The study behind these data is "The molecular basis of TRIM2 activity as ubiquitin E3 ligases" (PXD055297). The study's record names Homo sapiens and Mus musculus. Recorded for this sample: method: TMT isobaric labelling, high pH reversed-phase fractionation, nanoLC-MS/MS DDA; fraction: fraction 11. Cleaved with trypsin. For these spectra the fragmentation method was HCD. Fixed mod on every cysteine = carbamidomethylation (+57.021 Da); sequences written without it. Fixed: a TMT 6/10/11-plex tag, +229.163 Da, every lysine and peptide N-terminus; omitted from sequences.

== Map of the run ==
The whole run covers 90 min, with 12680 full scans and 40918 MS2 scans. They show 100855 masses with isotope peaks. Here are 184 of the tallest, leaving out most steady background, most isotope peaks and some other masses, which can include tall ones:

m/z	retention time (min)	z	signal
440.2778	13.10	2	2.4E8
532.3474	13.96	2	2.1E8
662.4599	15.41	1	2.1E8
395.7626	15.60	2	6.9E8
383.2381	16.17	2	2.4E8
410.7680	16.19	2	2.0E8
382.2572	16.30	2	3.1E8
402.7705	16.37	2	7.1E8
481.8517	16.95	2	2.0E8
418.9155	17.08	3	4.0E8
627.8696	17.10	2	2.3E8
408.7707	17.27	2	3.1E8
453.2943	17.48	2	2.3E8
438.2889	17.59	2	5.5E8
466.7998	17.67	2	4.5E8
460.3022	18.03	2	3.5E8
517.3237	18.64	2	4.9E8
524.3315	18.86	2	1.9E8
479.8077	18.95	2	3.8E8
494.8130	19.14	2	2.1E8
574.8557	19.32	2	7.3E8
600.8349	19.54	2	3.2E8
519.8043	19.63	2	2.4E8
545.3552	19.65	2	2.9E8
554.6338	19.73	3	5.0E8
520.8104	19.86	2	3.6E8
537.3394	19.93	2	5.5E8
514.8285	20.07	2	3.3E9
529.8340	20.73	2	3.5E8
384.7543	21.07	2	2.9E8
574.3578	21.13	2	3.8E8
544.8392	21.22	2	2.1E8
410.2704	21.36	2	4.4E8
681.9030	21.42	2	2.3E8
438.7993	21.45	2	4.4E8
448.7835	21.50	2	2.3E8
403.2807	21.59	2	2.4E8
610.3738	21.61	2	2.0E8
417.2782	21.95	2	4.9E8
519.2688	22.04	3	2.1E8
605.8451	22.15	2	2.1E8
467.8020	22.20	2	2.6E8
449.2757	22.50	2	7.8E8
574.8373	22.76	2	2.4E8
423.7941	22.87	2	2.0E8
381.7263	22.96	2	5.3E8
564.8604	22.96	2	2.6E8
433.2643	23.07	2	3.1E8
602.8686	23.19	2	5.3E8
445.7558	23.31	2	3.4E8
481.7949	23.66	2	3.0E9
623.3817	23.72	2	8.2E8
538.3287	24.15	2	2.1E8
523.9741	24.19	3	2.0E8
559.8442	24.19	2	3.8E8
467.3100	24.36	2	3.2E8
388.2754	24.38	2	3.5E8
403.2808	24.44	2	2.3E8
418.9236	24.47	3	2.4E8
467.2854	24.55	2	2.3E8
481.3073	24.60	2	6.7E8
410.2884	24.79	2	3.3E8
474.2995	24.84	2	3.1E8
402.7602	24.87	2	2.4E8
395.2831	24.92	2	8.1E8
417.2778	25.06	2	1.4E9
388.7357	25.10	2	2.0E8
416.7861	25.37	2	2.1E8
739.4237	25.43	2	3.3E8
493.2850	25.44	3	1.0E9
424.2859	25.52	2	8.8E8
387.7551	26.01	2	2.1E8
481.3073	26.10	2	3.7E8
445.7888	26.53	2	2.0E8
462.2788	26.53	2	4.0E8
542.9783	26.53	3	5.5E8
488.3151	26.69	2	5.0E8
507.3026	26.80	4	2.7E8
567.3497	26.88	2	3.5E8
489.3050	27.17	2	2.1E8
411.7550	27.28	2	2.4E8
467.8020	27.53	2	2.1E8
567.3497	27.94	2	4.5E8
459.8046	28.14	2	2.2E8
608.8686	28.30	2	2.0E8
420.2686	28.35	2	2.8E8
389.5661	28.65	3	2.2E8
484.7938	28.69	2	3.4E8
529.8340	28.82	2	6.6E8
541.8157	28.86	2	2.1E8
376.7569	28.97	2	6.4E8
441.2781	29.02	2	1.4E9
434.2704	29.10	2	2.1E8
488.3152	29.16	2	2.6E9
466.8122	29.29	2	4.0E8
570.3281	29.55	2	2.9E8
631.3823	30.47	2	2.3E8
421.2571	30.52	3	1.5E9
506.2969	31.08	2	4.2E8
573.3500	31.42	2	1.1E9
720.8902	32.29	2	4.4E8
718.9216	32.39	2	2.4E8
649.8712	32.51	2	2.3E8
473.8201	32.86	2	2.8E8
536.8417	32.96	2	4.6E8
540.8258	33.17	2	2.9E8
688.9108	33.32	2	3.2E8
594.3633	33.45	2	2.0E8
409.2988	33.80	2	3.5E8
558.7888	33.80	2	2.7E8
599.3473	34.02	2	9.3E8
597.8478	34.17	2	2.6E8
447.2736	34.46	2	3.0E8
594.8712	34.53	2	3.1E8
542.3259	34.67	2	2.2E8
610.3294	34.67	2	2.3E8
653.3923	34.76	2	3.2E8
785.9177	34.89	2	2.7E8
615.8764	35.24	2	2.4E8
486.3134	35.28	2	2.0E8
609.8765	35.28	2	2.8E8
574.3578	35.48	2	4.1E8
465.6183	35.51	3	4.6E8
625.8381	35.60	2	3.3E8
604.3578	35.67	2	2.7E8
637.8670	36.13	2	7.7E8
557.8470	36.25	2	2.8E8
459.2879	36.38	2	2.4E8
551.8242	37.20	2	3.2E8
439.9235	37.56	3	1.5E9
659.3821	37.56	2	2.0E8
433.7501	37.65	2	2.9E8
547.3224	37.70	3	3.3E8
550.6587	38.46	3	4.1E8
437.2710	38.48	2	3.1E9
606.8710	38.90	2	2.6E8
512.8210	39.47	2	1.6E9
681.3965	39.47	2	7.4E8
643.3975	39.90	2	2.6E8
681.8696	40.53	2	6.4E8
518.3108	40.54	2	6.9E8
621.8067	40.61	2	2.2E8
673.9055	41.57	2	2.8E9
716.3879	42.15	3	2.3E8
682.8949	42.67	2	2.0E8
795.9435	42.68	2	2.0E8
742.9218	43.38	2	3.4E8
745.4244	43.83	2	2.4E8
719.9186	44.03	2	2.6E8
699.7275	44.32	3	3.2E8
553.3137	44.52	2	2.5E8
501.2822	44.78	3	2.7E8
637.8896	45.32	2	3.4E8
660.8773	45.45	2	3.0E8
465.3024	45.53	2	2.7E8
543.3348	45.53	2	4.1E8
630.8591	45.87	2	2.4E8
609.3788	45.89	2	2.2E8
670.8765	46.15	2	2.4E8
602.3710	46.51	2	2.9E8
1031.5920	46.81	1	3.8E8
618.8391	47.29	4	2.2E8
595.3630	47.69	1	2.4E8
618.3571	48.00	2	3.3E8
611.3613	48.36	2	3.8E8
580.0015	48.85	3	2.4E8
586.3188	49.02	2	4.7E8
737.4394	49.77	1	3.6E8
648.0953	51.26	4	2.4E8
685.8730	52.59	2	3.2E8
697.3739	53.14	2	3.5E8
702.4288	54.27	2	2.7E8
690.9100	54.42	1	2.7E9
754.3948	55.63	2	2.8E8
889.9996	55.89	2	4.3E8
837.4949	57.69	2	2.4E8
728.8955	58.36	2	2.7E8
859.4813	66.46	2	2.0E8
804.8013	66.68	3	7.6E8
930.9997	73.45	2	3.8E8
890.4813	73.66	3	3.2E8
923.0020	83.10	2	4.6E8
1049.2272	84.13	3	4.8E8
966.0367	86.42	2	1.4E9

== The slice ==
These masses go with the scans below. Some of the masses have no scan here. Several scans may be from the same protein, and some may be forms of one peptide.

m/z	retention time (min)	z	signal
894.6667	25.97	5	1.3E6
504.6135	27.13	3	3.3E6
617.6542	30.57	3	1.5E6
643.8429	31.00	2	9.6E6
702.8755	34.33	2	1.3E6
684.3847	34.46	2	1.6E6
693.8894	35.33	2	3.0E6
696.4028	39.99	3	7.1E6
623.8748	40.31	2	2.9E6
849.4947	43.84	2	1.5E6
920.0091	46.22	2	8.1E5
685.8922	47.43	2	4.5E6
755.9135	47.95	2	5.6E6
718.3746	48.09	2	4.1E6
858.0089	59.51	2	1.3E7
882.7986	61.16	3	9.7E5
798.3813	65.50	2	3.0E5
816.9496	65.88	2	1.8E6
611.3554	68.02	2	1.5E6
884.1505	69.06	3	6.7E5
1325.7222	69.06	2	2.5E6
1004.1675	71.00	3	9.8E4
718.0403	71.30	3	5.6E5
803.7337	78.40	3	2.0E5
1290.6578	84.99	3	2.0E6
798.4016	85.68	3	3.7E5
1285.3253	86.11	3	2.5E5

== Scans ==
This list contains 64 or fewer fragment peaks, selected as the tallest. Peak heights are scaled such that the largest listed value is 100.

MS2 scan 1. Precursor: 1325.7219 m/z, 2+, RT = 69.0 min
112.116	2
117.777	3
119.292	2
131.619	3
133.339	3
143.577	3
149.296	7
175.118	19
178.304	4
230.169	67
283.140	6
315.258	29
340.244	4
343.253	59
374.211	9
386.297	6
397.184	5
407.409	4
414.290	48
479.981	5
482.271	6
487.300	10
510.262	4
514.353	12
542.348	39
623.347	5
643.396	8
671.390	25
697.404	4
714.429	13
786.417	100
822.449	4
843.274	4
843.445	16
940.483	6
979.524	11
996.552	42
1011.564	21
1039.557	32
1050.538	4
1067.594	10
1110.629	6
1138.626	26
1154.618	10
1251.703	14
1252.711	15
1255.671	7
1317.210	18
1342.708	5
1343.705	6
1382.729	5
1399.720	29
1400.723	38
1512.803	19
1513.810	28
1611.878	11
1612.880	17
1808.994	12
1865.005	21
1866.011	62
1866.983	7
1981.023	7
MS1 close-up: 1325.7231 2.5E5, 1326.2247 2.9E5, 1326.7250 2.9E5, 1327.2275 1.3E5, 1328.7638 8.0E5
Peak labels:
b(5): 786.417
whole tag: 230.169
b(1): 343.253
b(2): 414.290
y(10): 996.552
b(3): 542.348
y(15) iso1: 1400.723
b(8): 1039.557
a(1): 315.258
y(15): 1399.720
y(16) iso1: 1513.810
b(9): 1138.626
b(4): 671.390
y(20): 1865.005
a(8): 1011.564
y(16): 1512.803
y(1): 175.118
parent-NH3++: 1317.210
y(17) iso1: 1612.880
b(6): 843.445
b(10) iso1: 1252.711
b(10): 1251.703
y(7): 714.429
a(3): 514.353
y(10)-NH3: 979.524
y(17): 1611.878
y(12): 1154.618
y(11): 1067.594
y(4): 487.300
y(3): 374.211
a(4): 643.396
y(13): 1255.671
y(14) iso1: 1343.705
b(7): 940.483
a(9): 1110.629
a(2): 386.297
internal PGQ: 283.140
y(14): 1342.708
internal PGQGG: 397.184
internal PGQGGI: 510.262
y(7)-NH3: 697.404
Potential peptides:
1. LAQEDGPVVIGSTSAPGQGGILAQR: near certain

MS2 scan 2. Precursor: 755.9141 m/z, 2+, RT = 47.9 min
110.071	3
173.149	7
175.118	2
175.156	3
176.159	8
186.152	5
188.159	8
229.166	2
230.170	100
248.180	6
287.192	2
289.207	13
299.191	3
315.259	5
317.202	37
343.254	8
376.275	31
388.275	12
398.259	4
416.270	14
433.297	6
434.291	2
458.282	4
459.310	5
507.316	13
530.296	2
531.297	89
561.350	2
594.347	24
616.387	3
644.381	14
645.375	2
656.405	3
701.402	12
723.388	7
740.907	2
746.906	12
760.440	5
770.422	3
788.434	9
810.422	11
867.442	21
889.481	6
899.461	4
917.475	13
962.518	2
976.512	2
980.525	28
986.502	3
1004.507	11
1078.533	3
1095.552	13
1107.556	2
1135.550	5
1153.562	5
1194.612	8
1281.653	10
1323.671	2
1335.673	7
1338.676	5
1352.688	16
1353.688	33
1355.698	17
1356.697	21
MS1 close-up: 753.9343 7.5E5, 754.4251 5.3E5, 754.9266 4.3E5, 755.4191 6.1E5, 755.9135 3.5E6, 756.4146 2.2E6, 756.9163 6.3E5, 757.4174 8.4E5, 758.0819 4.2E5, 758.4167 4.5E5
Peak labels:
whole tag: 230.170
b(3): 531.297
b(1): 317.202
y(1): 376.275
y(7): 980.525
y(3): 594.347
y(6): 867.442
b(2): 416.270
b(4): 644.381
b(7): 917.475
y(2): 507.316
a(1): 289.207
y(8): 1095.552
parent-H2O++: 746.906
b(5): 701.402
a(2): 388.275
b(8): 1004.507
y(5): 810.422
b(6): 788.434
y(9): 1194.612
y(4): 723.388
a(7): 889.481
b(9): 1135.550
a(6): 760.440
b(7)-H2O: 899.461
b(2)-H2O: 398.259
a(4): 616.387
b(8)-H2O: 986.502
b(6)-H2O: 770.422
y(8)-NH3: 1078.533
a(8): 976.512
a(9): 1107.556
y(7)-H2O: 962.518
Potential peptides:
1. SVDLGSESMK: near certain

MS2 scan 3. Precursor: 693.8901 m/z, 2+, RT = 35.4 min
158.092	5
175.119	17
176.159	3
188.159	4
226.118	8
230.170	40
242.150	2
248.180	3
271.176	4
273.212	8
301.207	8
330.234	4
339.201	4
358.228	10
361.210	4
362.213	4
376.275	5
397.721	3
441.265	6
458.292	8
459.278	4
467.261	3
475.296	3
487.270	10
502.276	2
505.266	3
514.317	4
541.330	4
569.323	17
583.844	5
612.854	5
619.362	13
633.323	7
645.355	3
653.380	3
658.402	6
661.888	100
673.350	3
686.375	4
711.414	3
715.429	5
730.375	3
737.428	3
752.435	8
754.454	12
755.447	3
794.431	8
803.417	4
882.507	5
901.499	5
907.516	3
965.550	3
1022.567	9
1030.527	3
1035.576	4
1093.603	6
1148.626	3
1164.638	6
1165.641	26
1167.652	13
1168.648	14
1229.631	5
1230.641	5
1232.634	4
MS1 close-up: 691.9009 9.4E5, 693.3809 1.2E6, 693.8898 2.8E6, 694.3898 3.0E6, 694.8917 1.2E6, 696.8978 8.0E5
Peak labels:
parent-CH4SO++: 661.888
whole tag: 230.170
b(4)-CH4SO: 569.323
y(1): 175.119
y(6): 754.454
b(2): 358.228
y(9)-CH4SO: 1022.567
a(1): 273.212
b(1): 301.207
b(6)-CH4SO: 794.431
b(4): 633.323
b(3)-CH4SO: 441.265
y(1)-NH3: 158.092
y(7): 882.507
a(2): 330.234
y(2)-NH3: 271.176
b(8)-CH4SO: 1035.576
b(5): 730.375
b(7)-CH4SO: 907.516
y(6)-NH3: 737.428
y(8)-CH4SO: 965.550
b(3): 505.266
Potential peptides:
1. AGM[+15.9949]QPQLQIR: near certain

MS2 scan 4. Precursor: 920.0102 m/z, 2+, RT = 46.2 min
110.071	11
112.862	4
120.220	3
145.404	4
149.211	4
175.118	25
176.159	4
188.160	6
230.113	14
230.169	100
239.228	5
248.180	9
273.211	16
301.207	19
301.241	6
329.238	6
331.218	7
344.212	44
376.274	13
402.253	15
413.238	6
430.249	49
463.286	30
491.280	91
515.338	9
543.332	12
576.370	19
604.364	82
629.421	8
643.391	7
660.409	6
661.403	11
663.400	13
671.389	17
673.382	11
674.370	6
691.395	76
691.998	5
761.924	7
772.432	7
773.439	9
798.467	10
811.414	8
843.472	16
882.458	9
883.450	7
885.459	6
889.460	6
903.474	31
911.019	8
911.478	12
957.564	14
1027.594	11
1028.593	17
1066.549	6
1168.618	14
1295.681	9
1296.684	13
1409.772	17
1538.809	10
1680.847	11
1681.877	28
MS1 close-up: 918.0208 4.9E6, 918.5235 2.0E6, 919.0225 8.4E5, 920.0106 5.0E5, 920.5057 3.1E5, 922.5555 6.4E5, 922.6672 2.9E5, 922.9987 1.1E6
Peak labels:
whole tag: 230.169
b(2): 430.249
y(1): 175.118
b(1): 301.207
b(4): 671.389
b(8) iso1: 1028.593
b(6): 843.472
a(1): 273.211
a(2): 402.253
y(12) iso1: 1296.684
b(3): 543.332
b(8): 1027.594
imm H: 110.071
b(5) iso1: 773.439
a(3): 515.338
y(8): 882.458
y(12): 1295.681
y(7): 811.414
b(5): 772.432
a(4): 643.391
Potential peptides:
1. AELQTALAHTQQAAR via the M+1 peak: near certain

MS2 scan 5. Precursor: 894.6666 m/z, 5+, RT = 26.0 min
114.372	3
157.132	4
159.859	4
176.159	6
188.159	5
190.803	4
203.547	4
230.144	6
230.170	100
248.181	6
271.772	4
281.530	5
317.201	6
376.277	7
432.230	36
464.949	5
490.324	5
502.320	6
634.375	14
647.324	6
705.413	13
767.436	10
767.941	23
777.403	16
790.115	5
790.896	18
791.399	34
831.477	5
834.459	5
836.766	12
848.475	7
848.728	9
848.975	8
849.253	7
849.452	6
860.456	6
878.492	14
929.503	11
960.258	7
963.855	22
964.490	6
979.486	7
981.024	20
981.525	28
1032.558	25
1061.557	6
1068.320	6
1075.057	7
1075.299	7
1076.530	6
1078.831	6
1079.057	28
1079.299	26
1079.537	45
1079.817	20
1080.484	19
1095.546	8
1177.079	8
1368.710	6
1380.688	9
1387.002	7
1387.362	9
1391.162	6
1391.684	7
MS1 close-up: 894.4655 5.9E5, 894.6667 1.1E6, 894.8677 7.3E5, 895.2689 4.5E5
Peak labels:
whole tag: 230.170
b(2): 432.230
b(11)++ iso1: 791.399
y(16)++ iso1: 981.525
y(8): 1032.558
y(11)++ iso1: 767.941
y(16)++: 981.024
b(11)++: 790.896
y(21)+++: 878.492
y(4): 634.375
y(5): 705.413
b(19)+++: 836.766
y(11)++: 767.436
y(1): 376.277
b(4): 647.324
b(1): 317.201
internal SGK: 502.320
y(2): 490.324
y(6): 834.459
Potential peptides:
1. SDQSSTEDSGKPTGGNSGKPTGGDSGKPTEAGSNK via the M+1 peak: very likely
2. SDQSSTEDSGKPTGGN[+0.9840]SGKPTGGDSGKPTEAGSNK: long shot
The extra dalton could be deamidation or an isotope peak.

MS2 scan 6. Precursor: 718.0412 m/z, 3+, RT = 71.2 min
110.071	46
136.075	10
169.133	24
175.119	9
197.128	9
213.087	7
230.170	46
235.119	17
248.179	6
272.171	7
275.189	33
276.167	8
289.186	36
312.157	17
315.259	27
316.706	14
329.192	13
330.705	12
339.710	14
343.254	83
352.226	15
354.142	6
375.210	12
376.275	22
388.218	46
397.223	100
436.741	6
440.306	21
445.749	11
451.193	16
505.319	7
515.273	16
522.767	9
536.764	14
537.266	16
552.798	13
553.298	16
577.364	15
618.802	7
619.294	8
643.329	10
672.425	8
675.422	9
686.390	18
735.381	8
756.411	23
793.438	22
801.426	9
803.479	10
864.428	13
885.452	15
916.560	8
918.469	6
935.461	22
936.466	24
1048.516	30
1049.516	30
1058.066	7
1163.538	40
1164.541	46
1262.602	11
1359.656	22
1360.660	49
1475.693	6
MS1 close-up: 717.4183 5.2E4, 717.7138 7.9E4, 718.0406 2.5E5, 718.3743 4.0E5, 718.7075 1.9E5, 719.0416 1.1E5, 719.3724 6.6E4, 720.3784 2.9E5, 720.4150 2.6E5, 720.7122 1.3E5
Peak labels:
b(5)++: 397.223
b(1): 343.254
y(9) iso1: 1164.541
imm H: 110.071
whole tag: 230.170
b(5)-H2O++: 388.218
y(9): 1163.538
b(3)++: 289.186
y(8) iso1: 1049.516
y(8): 1048.516
a(1): 315.259
internal PV-CO: 169.133
y(6): 756.411
b(5): 793.438
y(11): 1359.656
b(2): 440.306
internal DPV: 312.157
internal PH: 235.119
y(4): 515.273
b(8)++ iso1: 553.298
internal PHTD: 451.193
y(7): 885.452
b(3): 577.364
b(4)++: 339.710
b(8)++: 552.798
y(3): 329.192
b(4)-H2O++: 330.705
y(10): 1262.602
b(6)++: 445.749
imm Y: 136.075
y(5): 643.329
y(1): 175.119
internal PV: 197.128
y(2): 272.171
internal DP: 213.087
b(6)-H2O++: 436.741
internal HTD: 354.142
Potential peptides:
1. IPHTDPVDYELQWGPR: near certain

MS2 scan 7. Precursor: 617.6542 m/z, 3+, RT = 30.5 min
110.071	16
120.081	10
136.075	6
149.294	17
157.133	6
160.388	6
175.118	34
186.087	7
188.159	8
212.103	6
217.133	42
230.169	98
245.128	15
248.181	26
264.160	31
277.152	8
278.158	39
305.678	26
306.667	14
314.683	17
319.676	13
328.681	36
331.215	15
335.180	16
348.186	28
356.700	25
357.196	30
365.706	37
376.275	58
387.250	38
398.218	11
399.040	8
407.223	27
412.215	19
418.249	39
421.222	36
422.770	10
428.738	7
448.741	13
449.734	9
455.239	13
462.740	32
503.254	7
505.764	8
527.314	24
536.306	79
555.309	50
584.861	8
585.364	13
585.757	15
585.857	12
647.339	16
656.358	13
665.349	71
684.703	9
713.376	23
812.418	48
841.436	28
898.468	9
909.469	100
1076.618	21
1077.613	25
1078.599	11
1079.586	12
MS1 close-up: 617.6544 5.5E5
Peak labels:
y(5): 909.469
whole tag: 230.169
y(2): 536.306
y(3): 665.349
y(1): 376.275
b(3): 555.309
y(4): 812.418
internal PF-CO: 217.133
b(3)++: 278.158
b(2): 418.249
b(4)++: 328.681
b(6)++: 421.222
b(7)-H2O++: 462.740
b(5)++: 357.196
b(6): 841.436
b(5)-H2O++: 348.186
a(3): 527.314
b(5): 713.376
b(6)-H2O++: 412.215
imm H: 110.071
y(3)-H2O: 647.339
internal PF: 245.128
b(1): 331.215
b(4): 656.358
y(5)++: 455.239
b(4)-H2O++: 319.676
imm F: 120.081
y(6)++: 505.764
internal GQ: 186.087
Potential peptides:
1. TSHTGQTPFECK: near certain

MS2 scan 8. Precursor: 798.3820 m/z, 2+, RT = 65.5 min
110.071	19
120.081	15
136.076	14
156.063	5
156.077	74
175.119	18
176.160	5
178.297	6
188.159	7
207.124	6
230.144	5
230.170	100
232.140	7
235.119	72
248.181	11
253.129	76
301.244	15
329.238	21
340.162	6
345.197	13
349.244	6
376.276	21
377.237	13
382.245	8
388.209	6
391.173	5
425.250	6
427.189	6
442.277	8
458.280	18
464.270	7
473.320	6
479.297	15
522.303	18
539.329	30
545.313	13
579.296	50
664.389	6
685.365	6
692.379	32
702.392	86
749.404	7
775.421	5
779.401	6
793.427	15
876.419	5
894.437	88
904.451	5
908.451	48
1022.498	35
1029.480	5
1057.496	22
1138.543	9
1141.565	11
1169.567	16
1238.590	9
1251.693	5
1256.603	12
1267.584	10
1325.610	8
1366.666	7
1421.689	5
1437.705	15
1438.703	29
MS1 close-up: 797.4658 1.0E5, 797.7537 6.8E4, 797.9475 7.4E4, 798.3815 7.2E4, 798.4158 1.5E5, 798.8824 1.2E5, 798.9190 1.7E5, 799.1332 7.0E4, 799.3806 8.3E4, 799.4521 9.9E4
Peak labels:
whole tag: 230.170
y(2): 253.129
y(1): 156.077
y(2)-H2O: 235.119
b(3): 579.296
b(6): 908.451
b(7): 1022.498
b(4): 692.379
imm H: 110.071
b(8): 1169.567
b(5): 793.427
imm F: 120.081
b(1): 377.237
b(9): 1256.603
a(8): 1141.565
b(9)-H2O: 1238.590
b(10)-H2O: 1325.610
b(2): 464.270
y(3): 340.162
a(1): 349.244
y(4): 427.189
a(4): 664.389
b(5)-H2O: 775.421
Potential peptides:
1. FSDLTDNFSSPH: near certain

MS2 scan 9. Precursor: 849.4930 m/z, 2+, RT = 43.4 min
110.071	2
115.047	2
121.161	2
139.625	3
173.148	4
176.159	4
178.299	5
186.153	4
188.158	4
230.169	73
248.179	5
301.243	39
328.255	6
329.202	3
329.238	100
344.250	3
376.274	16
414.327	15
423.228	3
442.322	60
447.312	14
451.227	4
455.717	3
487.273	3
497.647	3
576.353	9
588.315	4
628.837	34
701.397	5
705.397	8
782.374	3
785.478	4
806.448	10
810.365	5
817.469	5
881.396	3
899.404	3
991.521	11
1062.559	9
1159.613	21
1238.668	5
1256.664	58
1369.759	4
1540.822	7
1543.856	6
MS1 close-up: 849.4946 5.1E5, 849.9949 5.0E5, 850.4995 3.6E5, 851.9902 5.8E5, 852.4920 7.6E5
Peak labels:
b(1): 329.238
whole tag: 230.169
b(2): 442.322
y(10): 1256.664
a(1): 301.243
y(10)++: 628.837
y(9): 1159.613
y(1): 376.274
a(2): 414.327
y(2): 447.312
y(7): 991.521
y(5): 806.448
y(8): 1062.559
y(3): 576.353
y(4): 705.397
y(11): 1369.759
internal PPAGQ: 451.227
Potential peptides:
1. VIPPAGQTEEAK: near certain

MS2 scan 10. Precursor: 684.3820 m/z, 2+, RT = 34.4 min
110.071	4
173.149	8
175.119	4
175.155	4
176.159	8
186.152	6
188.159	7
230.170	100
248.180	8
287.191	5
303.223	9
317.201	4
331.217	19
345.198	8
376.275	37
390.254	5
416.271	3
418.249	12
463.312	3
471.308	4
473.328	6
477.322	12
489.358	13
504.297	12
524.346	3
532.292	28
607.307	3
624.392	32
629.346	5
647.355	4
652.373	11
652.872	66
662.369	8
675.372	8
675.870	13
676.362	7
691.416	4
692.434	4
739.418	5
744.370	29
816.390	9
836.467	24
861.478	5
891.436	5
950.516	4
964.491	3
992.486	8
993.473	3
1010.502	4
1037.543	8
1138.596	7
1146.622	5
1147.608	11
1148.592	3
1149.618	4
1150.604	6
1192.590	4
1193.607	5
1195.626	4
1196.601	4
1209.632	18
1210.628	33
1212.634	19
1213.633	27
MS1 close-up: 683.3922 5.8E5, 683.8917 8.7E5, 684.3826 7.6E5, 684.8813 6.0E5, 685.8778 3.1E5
Peak labels:
whole tag: 230.170
y(1): 376.275
y(3): 624.392
b(5): 744.370
b(3): 532.292
y(5): 836.467
b(1): 331.217
parent-NH3++: 675.870
a(3): 504.297
b(2): 418.249
y(2): 477.322
a(1): 303.223
b(7): 992.486
parent-H2O++: 675.372
y(7): 1037.543
y(4): 739.418
b(6): 891.436
b(4): 629.346
a(2): 390.254
y(6): 950.516
a(7): 964.491
Potential peptides:
1. TSNPDFTK: near certain

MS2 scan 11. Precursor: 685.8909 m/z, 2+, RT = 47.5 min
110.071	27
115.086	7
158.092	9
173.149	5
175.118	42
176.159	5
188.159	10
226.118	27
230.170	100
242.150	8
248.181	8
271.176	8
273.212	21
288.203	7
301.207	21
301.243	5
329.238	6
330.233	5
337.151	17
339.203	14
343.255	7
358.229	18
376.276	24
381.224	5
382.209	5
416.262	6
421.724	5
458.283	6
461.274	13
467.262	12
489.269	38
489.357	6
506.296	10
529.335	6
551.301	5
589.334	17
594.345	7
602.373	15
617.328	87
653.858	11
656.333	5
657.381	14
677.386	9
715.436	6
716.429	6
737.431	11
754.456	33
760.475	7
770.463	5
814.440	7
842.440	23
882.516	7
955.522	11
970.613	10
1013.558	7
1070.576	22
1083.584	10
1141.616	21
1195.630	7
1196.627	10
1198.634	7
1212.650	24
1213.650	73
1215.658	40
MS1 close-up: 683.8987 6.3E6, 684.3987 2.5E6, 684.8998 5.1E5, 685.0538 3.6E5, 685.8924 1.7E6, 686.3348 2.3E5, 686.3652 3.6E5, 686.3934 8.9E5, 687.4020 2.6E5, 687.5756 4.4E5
Compared with scan 3, this peptide measures about 16.00 Da lighter. Recurring here: that scan's b(1), b(2), y(1), y(6) and y(7). Moved by the same mass: scan 3's b(3) to 489.269, b(4) to 617.328.
Peak labels:
whole tag: 230.170
b(4): 617.328
y(1): 175.118
b(3): 489.269
y(6): 754.456
b(6): 842.440
y(9): 1070.576
a(1): 273.212
b(1): 301.207
b(2): 358.229
a(4): 589.334
internal PQL: 339.203
a(3): 461.274
internal QPQL: 467.262
y(6)-NH3: 737.431
b(7): 955.522
b(8): 1083.584
y(1)-NH3: 158.092
y(2)-NH3: 271.176
y(2): 288.203
a(6): 814.440
y(8): 1013.558
y(7): 882.516
y(3): 416.262
a(2): 330.233
Potential peptides:
1. AGMQPQLQIR: near certain

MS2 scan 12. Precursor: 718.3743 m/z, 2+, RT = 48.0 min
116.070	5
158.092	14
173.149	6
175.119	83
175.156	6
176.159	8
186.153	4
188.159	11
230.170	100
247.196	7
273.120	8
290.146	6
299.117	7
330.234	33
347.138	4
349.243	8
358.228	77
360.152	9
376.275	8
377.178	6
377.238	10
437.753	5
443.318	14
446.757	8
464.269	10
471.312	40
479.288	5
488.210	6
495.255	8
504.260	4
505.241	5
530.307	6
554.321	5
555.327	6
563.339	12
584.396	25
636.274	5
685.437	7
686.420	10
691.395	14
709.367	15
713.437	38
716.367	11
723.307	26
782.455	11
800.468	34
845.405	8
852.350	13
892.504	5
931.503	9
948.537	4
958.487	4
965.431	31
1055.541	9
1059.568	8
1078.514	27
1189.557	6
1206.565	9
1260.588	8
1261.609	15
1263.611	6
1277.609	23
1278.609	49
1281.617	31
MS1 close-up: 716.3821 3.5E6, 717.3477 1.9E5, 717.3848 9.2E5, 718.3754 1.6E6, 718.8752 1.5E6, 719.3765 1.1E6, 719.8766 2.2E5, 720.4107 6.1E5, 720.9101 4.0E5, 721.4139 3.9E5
Peak labels:
whole tag: 230.170
y(1): 175.119
b(1): 358.228
b(2): 471.312
b(4): 713.437
b(5): 800.468
a(1): 330.234
y(8): 965.431
y(9): 1078.514
y(6): 723.307
b(3): 584.396
parent-H2O++: 709.367
a(2): 443.318
y(1)-NH3: 158.092
y(7): 852.350
b(5)-H2O: 782.455
y(3)-NH3: 360.152
b(6): 931.503
b(7): 1059.568
y(2)-NH3: 273.120
y(3): 377.178
y(4)-NH3: 488.210
y(2): 290.146
y(5): 636.274
y(4): 505.241
internal SMQ: 347.138
Potential peptides:
1. QILESMQSDR: near certain

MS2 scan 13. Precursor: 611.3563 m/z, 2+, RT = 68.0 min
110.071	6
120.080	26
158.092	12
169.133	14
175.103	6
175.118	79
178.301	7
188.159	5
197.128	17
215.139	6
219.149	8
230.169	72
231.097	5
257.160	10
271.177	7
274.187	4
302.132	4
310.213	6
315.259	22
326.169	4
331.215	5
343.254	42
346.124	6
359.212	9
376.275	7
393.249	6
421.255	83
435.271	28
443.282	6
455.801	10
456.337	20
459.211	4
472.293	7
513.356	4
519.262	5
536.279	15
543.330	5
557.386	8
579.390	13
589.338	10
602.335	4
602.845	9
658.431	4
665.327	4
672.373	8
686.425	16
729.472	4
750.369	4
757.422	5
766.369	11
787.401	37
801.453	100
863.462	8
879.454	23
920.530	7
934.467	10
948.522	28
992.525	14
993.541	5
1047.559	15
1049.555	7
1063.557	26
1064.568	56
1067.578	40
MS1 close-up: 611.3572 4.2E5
Peak labels:
b(5): 801.453
y(3): 421.255
y(1): 175.118
whole tag: 230.169
b(1): 343.254
b(6): 948.522
imm F: 120.080
y(7): 879.454
a(1): 315.259
b(2): 456.337
internal IT-H2O: 197.128
b(4): 686.425
y(4): 536.279
y(1)-NH3: 158.092
y(6): 766.369
y(2)-NH3: 257.160
parent-NH3++: 602.845
b(3): 557.386
a(6): 920.530
internal IT: 215.139
internal TED: 346.124
internal TE: 231.097
y(2): 274.187
y(5): 665.327
a(4): 658.431
internal ITED: 459.211
Potential peptides:
1. LITEDFVR: near certain

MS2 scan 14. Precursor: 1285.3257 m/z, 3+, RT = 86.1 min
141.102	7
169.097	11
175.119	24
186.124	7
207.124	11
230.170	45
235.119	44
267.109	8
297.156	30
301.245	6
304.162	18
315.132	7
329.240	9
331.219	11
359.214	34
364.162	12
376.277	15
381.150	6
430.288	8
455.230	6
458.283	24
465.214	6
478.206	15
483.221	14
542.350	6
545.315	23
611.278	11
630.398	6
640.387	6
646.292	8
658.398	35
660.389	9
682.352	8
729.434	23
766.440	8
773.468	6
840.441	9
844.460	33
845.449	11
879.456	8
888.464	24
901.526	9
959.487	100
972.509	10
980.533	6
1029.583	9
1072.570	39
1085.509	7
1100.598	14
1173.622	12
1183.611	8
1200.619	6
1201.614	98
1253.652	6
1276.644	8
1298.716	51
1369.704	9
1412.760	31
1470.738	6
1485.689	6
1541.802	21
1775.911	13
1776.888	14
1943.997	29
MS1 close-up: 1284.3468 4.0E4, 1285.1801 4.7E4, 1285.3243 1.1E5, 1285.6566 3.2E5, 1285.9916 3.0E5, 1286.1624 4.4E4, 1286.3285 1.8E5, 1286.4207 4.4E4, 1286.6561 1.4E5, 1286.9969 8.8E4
Peak labels:
b(7): 959.487
b(9): 1201.614
y(11): 1298.716
whole tag: 230.170
internal PH: 235.119
b(8): 1072.570
b(4): 658.398
b(1): 359.214
b(6): 844.460
y(12): 1412.760
internal PAQ: 297.156
y(17): 1943.997
y(1): 175.119
y(15)++: 888.464
b(2): 458.283
b(3): 545.315
b(5): 729.434
y(13): 1541.802
internal PHEN: 478.206
internal PAQGE: 483.221
y(15): 1775.911
internal PHE: 364.162
a(9): 1173.622
a(1): 331.219
internal PA: 169.097
internal PH-CO: 207.124
y(17)++: 972.509
b(11): 1369.704
y(8): 1029.583
y(7): 901.526
y(5): 660.389
b(9)-H2O: 1183.611
internal HE: 267.109
internal PAPHEN: 646.292
a(2): 430.288
y(15)-H2O++: 879.456
internal PA-CO: 141.102
internal QGE: 315.132
y(6): 773.468
internal HEN: 381.150
a(4): 630.398
b(4)-H2O: 640.387
Potential peptides:
1. EVSLADDIEPAQGEAGVPAPHENPTAQQIMQLLR: near certain

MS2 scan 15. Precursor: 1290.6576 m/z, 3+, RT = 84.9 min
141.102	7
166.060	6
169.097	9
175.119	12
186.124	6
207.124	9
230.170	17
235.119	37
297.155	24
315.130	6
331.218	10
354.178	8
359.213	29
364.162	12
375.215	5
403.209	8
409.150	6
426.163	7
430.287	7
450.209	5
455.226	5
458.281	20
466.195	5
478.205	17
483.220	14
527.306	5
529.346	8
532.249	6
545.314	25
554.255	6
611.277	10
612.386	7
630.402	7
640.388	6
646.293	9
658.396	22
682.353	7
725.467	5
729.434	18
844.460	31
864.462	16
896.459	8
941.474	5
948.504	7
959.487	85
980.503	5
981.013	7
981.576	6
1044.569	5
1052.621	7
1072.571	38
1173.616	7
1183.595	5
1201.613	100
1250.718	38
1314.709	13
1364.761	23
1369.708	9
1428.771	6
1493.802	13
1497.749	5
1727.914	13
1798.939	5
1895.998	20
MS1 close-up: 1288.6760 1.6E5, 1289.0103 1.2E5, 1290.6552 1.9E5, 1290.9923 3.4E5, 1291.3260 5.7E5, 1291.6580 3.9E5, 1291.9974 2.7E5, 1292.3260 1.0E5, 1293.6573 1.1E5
Against scan 14, the neutral mass is about 16.00 Da heavier. Recurring here: that scan's b(4), b(5), b(6), b(7), b(8), b(9), b(11) and y(1). Moved by the same mass, divided by the ion's charge: scan 14's y(11) to 1314.709, y(12) to 1428.771, y(15)++ to 896.459, y(17)++ to 980.503.
Peak labels:
b(9): 1201.613
b(7): 959.487
b(8): 1072.571
y(11)-CH4SO: 1250.718
internal PH: 235.119
b(6): 844.460
b(1): 359.213
b(3): 545.314
internal PAQ: 297.155
y(12)-CH4SO: 1364.761
b(4): 658.396
b(2): 458.281
y(17)-CH4SO: 1895.998
b(5): 729.434
whole tag: 230.170
internal PHEN: 478.205
y(15)-CH4SO++: 864.462
internal PAQGE: 483.220
y(11): 1314.709
y(15)-CH4SO: 1727.914
y(13)-CH4SO: 1493.802
y(1): 175.119
internal PHE: 364.162
a(1): 331.218
internal PAPHEN: 646.293
internal PA: 169.097
internal PH-CO: 207.124
b(11): 1369.708
y(4): 529.346
internal PAPH: 403.209
internal PAQG: 354.178
y(15)++: 896.459
internal PA-CO: 141.102
y(5)-CH4SO: 612.386
a(4): 630.402
a(9): 1173.616
y(17)++ iso1: 981.013
y(9)-CH4SO: 1052.621
a(2): 430.287
y(17)-CH4SO++: 948.504
y(8)-CH4SO: 981.576
internal PAPHE: 532.249
internal QGE: 315.130
y(12): 1428.771
internal PAQGEA: 554.255
b(4)-H2O: 640.388
b(7)-H2O: 941.474
a(8): 1044.569
b(9)-H2O: 1183.595
b(3)-H2O: 527.306
y(17)++: 980.503
b(12): 1497.749
y(6)-CH4SO: 725.467
Potential peptides:
1. EVSLADDIEPAQGEAGVPAPHENPTAQQIM[+15.9949]QLLR: near certain

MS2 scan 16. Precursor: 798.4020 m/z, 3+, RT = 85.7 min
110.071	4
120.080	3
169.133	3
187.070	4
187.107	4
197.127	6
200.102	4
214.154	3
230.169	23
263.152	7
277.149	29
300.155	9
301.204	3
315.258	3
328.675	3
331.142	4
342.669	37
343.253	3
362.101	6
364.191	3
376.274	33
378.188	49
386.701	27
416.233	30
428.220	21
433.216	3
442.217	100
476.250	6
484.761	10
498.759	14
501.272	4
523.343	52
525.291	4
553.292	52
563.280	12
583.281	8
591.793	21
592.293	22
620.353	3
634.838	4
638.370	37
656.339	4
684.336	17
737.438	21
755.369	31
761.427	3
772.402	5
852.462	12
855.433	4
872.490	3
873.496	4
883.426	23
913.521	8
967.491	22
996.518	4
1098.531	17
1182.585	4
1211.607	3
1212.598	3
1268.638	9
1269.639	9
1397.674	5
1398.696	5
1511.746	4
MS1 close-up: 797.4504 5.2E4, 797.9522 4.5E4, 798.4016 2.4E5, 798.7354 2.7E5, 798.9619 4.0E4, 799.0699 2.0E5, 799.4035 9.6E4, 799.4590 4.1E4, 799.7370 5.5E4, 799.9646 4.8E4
Peak labels:
b(6)++: 442.217
y(2): 523.343
b(3): 553.292
b(5)++: 378.188
b(4)++: 342.669
y(3): 638.370
y(1): 376.274
b(5): 755.369
b(2): 416.233
b(3)++: 277.149
b(6): 883.426
whole tag: 230.169
y(6): 967.491
b(9)++ iso1: 592.293
b(9)++: 591.793
y(4): 737.438
b(4): 684.336
y(7): 1098.531
b(7)++: 498.759
b(8)++: 563.280
y(5): 852.462
y(9) iso1: 1269.639
internal IEG: 300.155
y(9): 1268.638
b(9)-NH3++: 583.281
internal MDD: 362.101
y(10): 1397.674
b(9): 1182.585
internal AQ: 200.102
b(7): 996.518
imm H: 110.071
y(13)++: 855.433
internal MAQ: 331.142
internal EG: 187.070
a(4): 656.339
y(3)-H2O: 620.353
b(1): 301.204
b(6)-H2O++: 433.216
imm F: 120.080
y(8): 1211.607
Potential peptides:
1. ADHMAQIEGLMDDVDFK: near certain

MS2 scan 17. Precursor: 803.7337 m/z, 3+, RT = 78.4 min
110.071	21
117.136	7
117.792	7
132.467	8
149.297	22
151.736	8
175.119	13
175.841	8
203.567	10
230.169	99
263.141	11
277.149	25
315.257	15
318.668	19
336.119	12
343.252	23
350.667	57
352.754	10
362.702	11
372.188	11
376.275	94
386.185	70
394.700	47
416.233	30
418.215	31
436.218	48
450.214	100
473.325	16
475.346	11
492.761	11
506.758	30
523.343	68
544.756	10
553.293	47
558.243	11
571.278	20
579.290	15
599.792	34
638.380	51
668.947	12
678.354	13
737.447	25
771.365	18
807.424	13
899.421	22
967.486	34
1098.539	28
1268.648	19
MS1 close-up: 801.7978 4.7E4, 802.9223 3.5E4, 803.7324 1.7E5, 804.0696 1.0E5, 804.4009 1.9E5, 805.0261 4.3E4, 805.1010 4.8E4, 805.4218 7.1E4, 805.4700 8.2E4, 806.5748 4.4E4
Relative to scan 16, this peptide measures about 16.00 Da heavier. The peaks in common include scan 16's b(3), b(3)++, y(1), y(2), y(4), y(6), y(7) and y(9). Shifted by that mass, divided by the ion's charge: scan 16's b(4)++ to 350.667, b(5) to 771.365, b(5)++ to 386.185, b(6) to 899.421, b(6)++ to 450.214.
Peak labels:
b(6)++: 450.214
whole tag: 230.169
y(1): 376.275
b(5)++: 386.185
y(2): 523.343
b(4)++: 350.667
b(3): 553.293
b(9)++: 599.792
y(6): 967.486
b(2): 416.233
b(7)++: 506.758
y(7): 1098.539
b(3)++: 277.149
y(4): 737.447
b(6): 899.421
imm H: 110.071
b(8)++: 571.278
y(9): 1268.648
b(5): 771.365
Potential peptides:
1. ADHM[+15.9949]AQIEGLMDDVDFK: near certain

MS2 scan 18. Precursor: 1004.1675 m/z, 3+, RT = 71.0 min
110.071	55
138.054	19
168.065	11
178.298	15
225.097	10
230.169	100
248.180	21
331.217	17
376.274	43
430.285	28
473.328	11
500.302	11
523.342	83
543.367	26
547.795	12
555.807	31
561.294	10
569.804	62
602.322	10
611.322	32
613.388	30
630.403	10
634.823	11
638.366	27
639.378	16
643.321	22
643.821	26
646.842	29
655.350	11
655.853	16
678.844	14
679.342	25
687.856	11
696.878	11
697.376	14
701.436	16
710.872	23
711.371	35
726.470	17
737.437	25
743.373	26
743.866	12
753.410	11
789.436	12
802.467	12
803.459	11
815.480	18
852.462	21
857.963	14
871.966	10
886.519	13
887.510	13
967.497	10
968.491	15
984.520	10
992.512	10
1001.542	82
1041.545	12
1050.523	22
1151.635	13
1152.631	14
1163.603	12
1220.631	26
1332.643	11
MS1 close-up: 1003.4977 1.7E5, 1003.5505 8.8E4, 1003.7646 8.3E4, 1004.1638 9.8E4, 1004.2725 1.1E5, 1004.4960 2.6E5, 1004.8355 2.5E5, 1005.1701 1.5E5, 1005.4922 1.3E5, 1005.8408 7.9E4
Relative to scan 17, this peptide measures about 601.30 Da heavier. Recurring here: that scan's y(1), y(2), y(4) and y(6).
Peak labels:
whole tag: 230.169
y(2): 523.342
b(8): 1001.542
b(9)++: 569.804
imm H: 110.071
y(1): 376.274
b(2): 430.285
y(3): 638.366
b(3): 543.367
y(9)-CH4SO: 1220.631
b(10)++ iso1: 643.821
y(4): 737.437
b(10)++: 643.321
y(7)-CH4SO: 1050.523
y(5): 852.462
b(6): 815.480
b(1): 331.217
b(5): 701.436
b(11)++: 678.844
b(7): 886.519
y(8)-CH4SO: 1163.603
b(8)-NH3: 984.520
b(4): 630.403
y(6): 967.497
b(9)-NH3++: 561.294
Potential peptides:
1. TVLSANADHM[+15.9949]AQIEGLM[+15.9949]DDVDFK: near certain

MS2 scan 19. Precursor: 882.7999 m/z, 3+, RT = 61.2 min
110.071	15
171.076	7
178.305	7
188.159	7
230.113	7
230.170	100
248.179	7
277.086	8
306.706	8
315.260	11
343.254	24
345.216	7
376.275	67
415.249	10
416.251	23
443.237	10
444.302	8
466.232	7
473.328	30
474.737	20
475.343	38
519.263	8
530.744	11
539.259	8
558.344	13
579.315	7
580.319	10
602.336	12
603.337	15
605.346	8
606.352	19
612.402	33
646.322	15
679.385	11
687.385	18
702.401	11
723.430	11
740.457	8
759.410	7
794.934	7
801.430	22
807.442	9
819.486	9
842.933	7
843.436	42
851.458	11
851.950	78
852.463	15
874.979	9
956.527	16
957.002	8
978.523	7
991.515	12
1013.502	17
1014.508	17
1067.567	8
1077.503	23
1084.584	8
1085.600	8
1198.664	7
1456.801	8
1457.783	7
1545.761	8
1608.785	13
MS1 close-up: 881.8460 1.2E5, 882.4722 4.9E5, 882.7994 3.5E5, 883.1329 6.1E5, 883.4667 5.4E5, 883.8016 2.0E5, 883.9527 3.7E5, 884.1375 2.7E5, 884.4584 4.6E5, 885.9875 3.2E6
Peak labels:
whole tag: 230.170
y(1): 376.275
y(2): 475.343
y(3): 612.402
b(1): 343.254
b(7): 1077.503
b(5): 801.430
b(4): 687.385
b(7)-CH4SO iso1: 1014.508
b(7)-CH4SO: 1013.502
y(6): 956.527
imm H: 110.071
b(3): 558.344
y(4)-NH3: 723.430
a(1): 315.260
y(7)-NH3: 1067.567
b(12)-NH3: 1545.761
y(11): 1456.801
y(4): 740.457
y(7): 1084.584
y(3)++: 306.706
b(2): 444.302
Potential peptides:
1. LTNENM[+15.9949]EITSALQSEQHVK: near certain

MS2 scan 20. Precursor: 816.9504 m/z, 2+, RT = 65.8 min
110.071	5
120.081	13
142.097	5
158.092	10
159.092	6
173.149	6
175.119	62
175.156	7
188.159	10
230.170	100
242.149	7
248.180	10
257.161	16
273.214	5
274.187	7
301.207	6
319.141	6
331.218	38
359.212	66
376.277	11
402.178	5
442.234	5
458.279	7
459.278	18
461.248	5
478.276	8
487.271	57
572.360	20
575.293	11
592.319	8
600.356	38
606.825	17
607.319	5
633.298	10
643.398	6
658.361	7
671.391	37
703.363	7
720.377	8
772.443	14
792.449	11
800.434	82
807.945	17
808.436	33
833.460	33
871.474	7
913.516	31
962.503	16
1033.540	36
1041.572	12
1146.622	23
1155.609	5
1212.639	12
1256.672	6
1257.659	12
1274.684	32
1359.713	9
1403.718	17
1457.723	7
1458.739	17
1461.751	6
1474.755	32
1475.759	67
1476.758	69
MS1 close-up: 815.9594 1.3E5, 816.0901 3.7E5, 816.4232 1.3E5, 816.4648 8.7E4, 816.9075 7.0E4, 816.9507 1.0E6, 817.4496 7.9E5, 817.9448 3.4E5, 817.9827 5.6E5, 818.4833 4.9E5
Peak labels:
whole tag: 230.170
b(5): 800.434
b(1): 359.212
y(1): 175.119
b(2): 487.271
b(3): 600.356
a(1): 331.218
b(4): 671.391
y(9): 1033.540
y(7): 833.460
parent-NH3++: 808.436
y(11): 1274.684
b(6): 913.516
y(10): 1146.622
a(3): 572.360
a(2): 459.278
parent-H2O++: 807.945
y(2)-NH3: 257.161
y(8): 962.503
a(5): 772.443
imm F: 120.081
b(9): 1212.639
y(11)-NH3: 1257.659
b(7): 1041.572
y(5)-NH3: 575.293
y(1)-NH3: 158.092
b(10): 1359.713
y(5): 592.319
y(6): 720.377
y(4): 478.276
y(2): 274.187
internal QL: 242.149
internal NGF: 319.141
y(11)-H2O: 1256.672
a(4): 643.398
y(4)-NH3: 461.248
b(8): 1155.609
Potential peptides:
1. EQLAELQNGFVR: near certain

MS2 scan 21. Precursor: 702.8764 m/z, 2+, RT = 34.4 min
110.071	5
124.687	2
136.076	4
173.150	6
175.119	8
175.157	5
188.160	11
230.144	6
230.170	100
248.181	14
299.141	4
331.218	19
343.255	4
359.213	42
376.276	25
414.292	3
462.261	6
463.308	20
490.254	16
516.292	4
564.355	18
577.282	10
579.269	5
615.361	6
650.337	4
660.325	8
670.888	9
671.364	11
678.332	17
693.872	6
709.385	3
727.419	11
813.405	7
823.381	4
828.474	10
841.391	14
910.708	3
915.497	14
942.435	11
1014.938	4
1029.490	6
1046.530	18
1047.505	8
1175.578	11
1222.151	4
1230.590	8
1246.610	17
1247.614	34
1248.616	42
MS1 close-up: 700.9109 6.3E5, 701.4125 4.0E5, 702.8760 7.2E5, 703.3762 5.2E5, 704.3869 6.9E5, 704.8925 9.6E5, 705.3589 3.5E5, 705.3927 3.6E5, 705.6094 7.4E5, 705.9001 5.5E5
Peak labels:
whole tag: 230.170
b(1): 359.213
y(1): 376.276
y(2): 463.308
a(1): 331.218
y(3): 564.355
y(7): 1046.530
b(4): 678.332
b(2): 490.254
y(6): 915.497
b(5): 841.391
b(6): 942.435
y(4): 727.419
b(3): 577.282
y(5): 828.474
b(4)-H2O: 660.325
a(5): 813.405
a(2): 462.261
parent-H2O++: 693.872
imm Y: 136.076
a(4): 650.337
b(5)-H2O: 823.381
Potential peptides:
1. EMSTYTSK: near certain

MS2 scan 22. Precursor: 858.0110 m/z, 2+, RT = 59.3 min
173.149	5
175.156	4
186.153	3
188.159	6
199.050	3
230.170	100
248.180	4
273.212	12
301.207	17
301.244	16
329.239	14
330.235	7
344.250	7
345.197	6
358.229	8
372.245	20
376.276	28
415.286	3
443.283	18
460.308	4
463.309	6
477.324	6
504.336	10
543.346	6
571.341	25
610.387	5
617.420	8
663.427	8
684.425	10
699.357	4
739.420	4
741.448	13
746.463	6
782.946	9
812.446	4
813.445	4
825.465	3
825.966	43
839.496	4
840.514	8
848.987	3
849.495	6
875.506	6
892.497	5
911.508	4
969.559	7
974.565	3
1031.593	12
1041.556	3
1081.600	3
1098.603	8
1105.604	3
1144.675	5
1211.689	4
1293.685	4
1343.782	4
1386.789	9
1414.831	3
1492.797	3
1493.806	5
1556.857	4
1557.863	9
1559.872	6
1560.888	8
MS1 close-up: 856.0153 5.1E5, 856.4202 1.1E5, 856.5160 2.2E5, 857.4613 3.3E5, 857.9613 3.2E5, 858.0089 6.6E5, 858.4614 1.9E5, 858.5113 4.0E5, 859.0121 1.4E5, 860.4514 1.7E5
Peak labels:
whole tag: 230.170
y(1): 376.276
b(4): 571.341
b(2): 372.245
b(3): 443.283
b(1): 301.207
b(6): 741.448
a(1): 273.212
y(7): 1031.593
b(5): 684.425
y(2): 504.336
y(3): 617.420
b(7): 840.514
b(9): 1098.603
b(8): 969.559
a(2): 344.250
y(5): 875.506
y(4): 746.463
a(4): 543.346
parent-NH3++: 849.495
y(8): 1144.675
b(10): 1211.689
y(10): 1343.782
a(3): 415.286
y(6): 974.565
Potential peptides:
1. AAAQLGVEELQK: near certain

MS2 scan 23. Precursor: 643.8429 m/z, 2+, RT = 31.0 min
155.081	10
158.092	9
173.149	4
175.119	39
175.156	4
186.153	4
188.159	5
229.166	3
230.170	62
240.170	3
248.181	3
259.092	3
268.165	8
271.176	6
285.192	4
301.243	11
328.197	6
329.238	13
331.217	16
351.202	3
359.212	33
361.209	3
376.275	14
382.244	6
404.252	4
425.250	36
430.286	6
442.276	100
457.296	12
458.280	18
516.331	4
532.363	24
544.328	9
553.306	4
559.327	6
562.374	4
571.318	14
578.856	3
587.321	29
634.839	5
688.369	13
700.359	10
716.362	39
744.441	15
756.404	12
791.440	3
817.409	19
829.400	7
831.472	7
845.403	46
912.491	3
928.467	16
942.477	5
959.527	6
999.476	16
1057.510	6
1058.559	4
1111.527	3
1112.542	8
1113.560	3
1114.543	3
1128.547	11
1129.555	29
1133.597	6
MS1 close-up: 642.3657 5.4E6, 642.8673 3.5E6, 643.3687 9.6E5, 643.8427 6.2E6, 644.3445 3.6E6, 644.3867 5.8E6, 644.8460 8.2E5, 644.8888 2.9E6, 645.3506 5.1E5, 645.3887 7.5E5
Peak labels:
y(4): 442.276
whole tag: 230.170
b(5): 845.403
y(1): 175.119
b(4): 716.362
y(4)-NH3: 425.250
b(1): 359.212
b(3): 587.321
a(5): 817.409
b(2): 458.280
y(8): 928.467
b(7): 999.476
a(1): 331.217
y(5): 571.318
a(4): 688.369
y(6): 700.359
internal PG: 155.081
y(1)-NH3: 158.092
internal PGL: 268.165
y(7): 829.400
a(2): 430.286
a(3): 559.327
y(2)-NH3: 271.176
y(3)-NH3: 328.197
parent-H2O++: 634.839
y(5)-H2O: 553.306
internal EE: 259.092
Potential peptides:
1. EVEEEPGLR: near certain

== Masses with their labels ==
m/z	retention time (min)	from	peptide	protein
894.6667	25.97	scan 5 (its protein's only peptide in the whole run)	SDQSSTEDSGKPTGGNSGKPTGGDSGKPTEAGSNK via the M+1 peak	Tgoln1 (rests on one peptide)
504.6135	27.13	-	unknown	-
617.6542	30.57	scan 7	TSHTGQTPFECK	Zfp60
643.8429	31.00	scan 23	EVEEEPGLR	Hyou1
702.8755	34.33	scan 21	EMSTYTSK	Zfp60
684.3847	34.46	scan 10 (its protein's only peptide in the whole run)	TSNPDFTK	Abcc1 (rests on one peptide)
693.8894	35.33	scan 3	AGM[+15.9949]QPQLQIR	Hyou1
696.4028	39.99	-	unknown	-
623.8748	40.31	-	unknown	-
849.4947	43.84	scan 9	VIPPAGQTEEAK	Hyou1
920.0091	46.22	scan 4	AELQTALAHTQQAAR via the M+1 peak	Golga2
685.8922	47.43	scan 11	AGMQPQLQIR	Hyou1
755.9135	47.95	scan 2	SVDLGSESMK	Hyou1
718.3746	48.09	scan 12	QILESMQSDR	Golga2
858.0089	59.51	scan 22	AAAQLGVEELQK	Golga2
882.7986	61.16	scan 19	LTNENM[+15.9949]EITSALQSEQHVK	Golga2
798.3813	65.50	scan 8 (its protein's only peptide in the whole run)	FSDLTDNFSSPH	Adarb1 (rests on one peptide)
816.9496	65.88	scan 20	EQLAELQNGFVR	Golga2
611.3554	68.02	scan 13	LITEDFVR	Nsmce3
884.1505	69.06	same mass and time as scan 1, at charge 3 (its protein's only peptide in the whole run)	LAQEDGPVVIGSTSAPGQGGILAQR	Ssr2 (rests on one peptide)
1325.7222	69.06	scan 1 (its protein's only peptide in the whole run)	LAQEDGPVVIGSTSAPGQGGILAQR	Ssr2 (rests on one peptide)
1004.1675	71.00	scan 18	TVLSANADHM[+15.9949]AQIEGLM[+15.9949]DDVDFK	Hyou1
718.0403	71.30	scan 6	IPHTDPVDYELQWGPR	Nsmce3
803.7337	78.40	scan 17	ADHM[+15.9949]AQIEGLMDDVDFK	Hyou1
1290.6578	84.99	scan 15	EVSLADDIEPAQGEAGVPAPHENPTAQQIM[+15.9949]QLLR	Golga2
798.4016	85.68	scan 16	ADHMAQIEGLMDDVDFK	Hyou1
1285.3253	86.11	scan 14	EVSLADDIEPAQGEAGVPAPHENPTAQQIMQLLR	Golga2

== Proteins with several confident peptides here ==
- Scans 2, 3, 9, 11, 16, 17, 18 and 23: 6 peptides of Hypoxia up-regulated protein 1 (Hyou1, Q9JKR6). These scans cover residues 37-46, 253-262, 318-340, 452-460 and 941-952 of its 999 residues.
- Scans 4, 12, 14, 15, 19, 20 and 22: 6 peptides of Golgin subfamily A member 2 (Golga2, Q921M4). These scans cover residues 231-245, 329-340, 523-532, 547-577 and 932-965 of its 999 residues.
- Scans 6 and 13: 2 peptides of Non-structural maintenance of chromosomes element 3 homolog (Nsmce3, Q9CPR8). These scans cover residues 196-203 and 212-227 of its 279 residues.
- Scans 7 and 21: 2 peptides of Zinc finger protein 60 (Zfp60, P16374). These scans cover residues 156-163 and 504-515 of its 707 residues.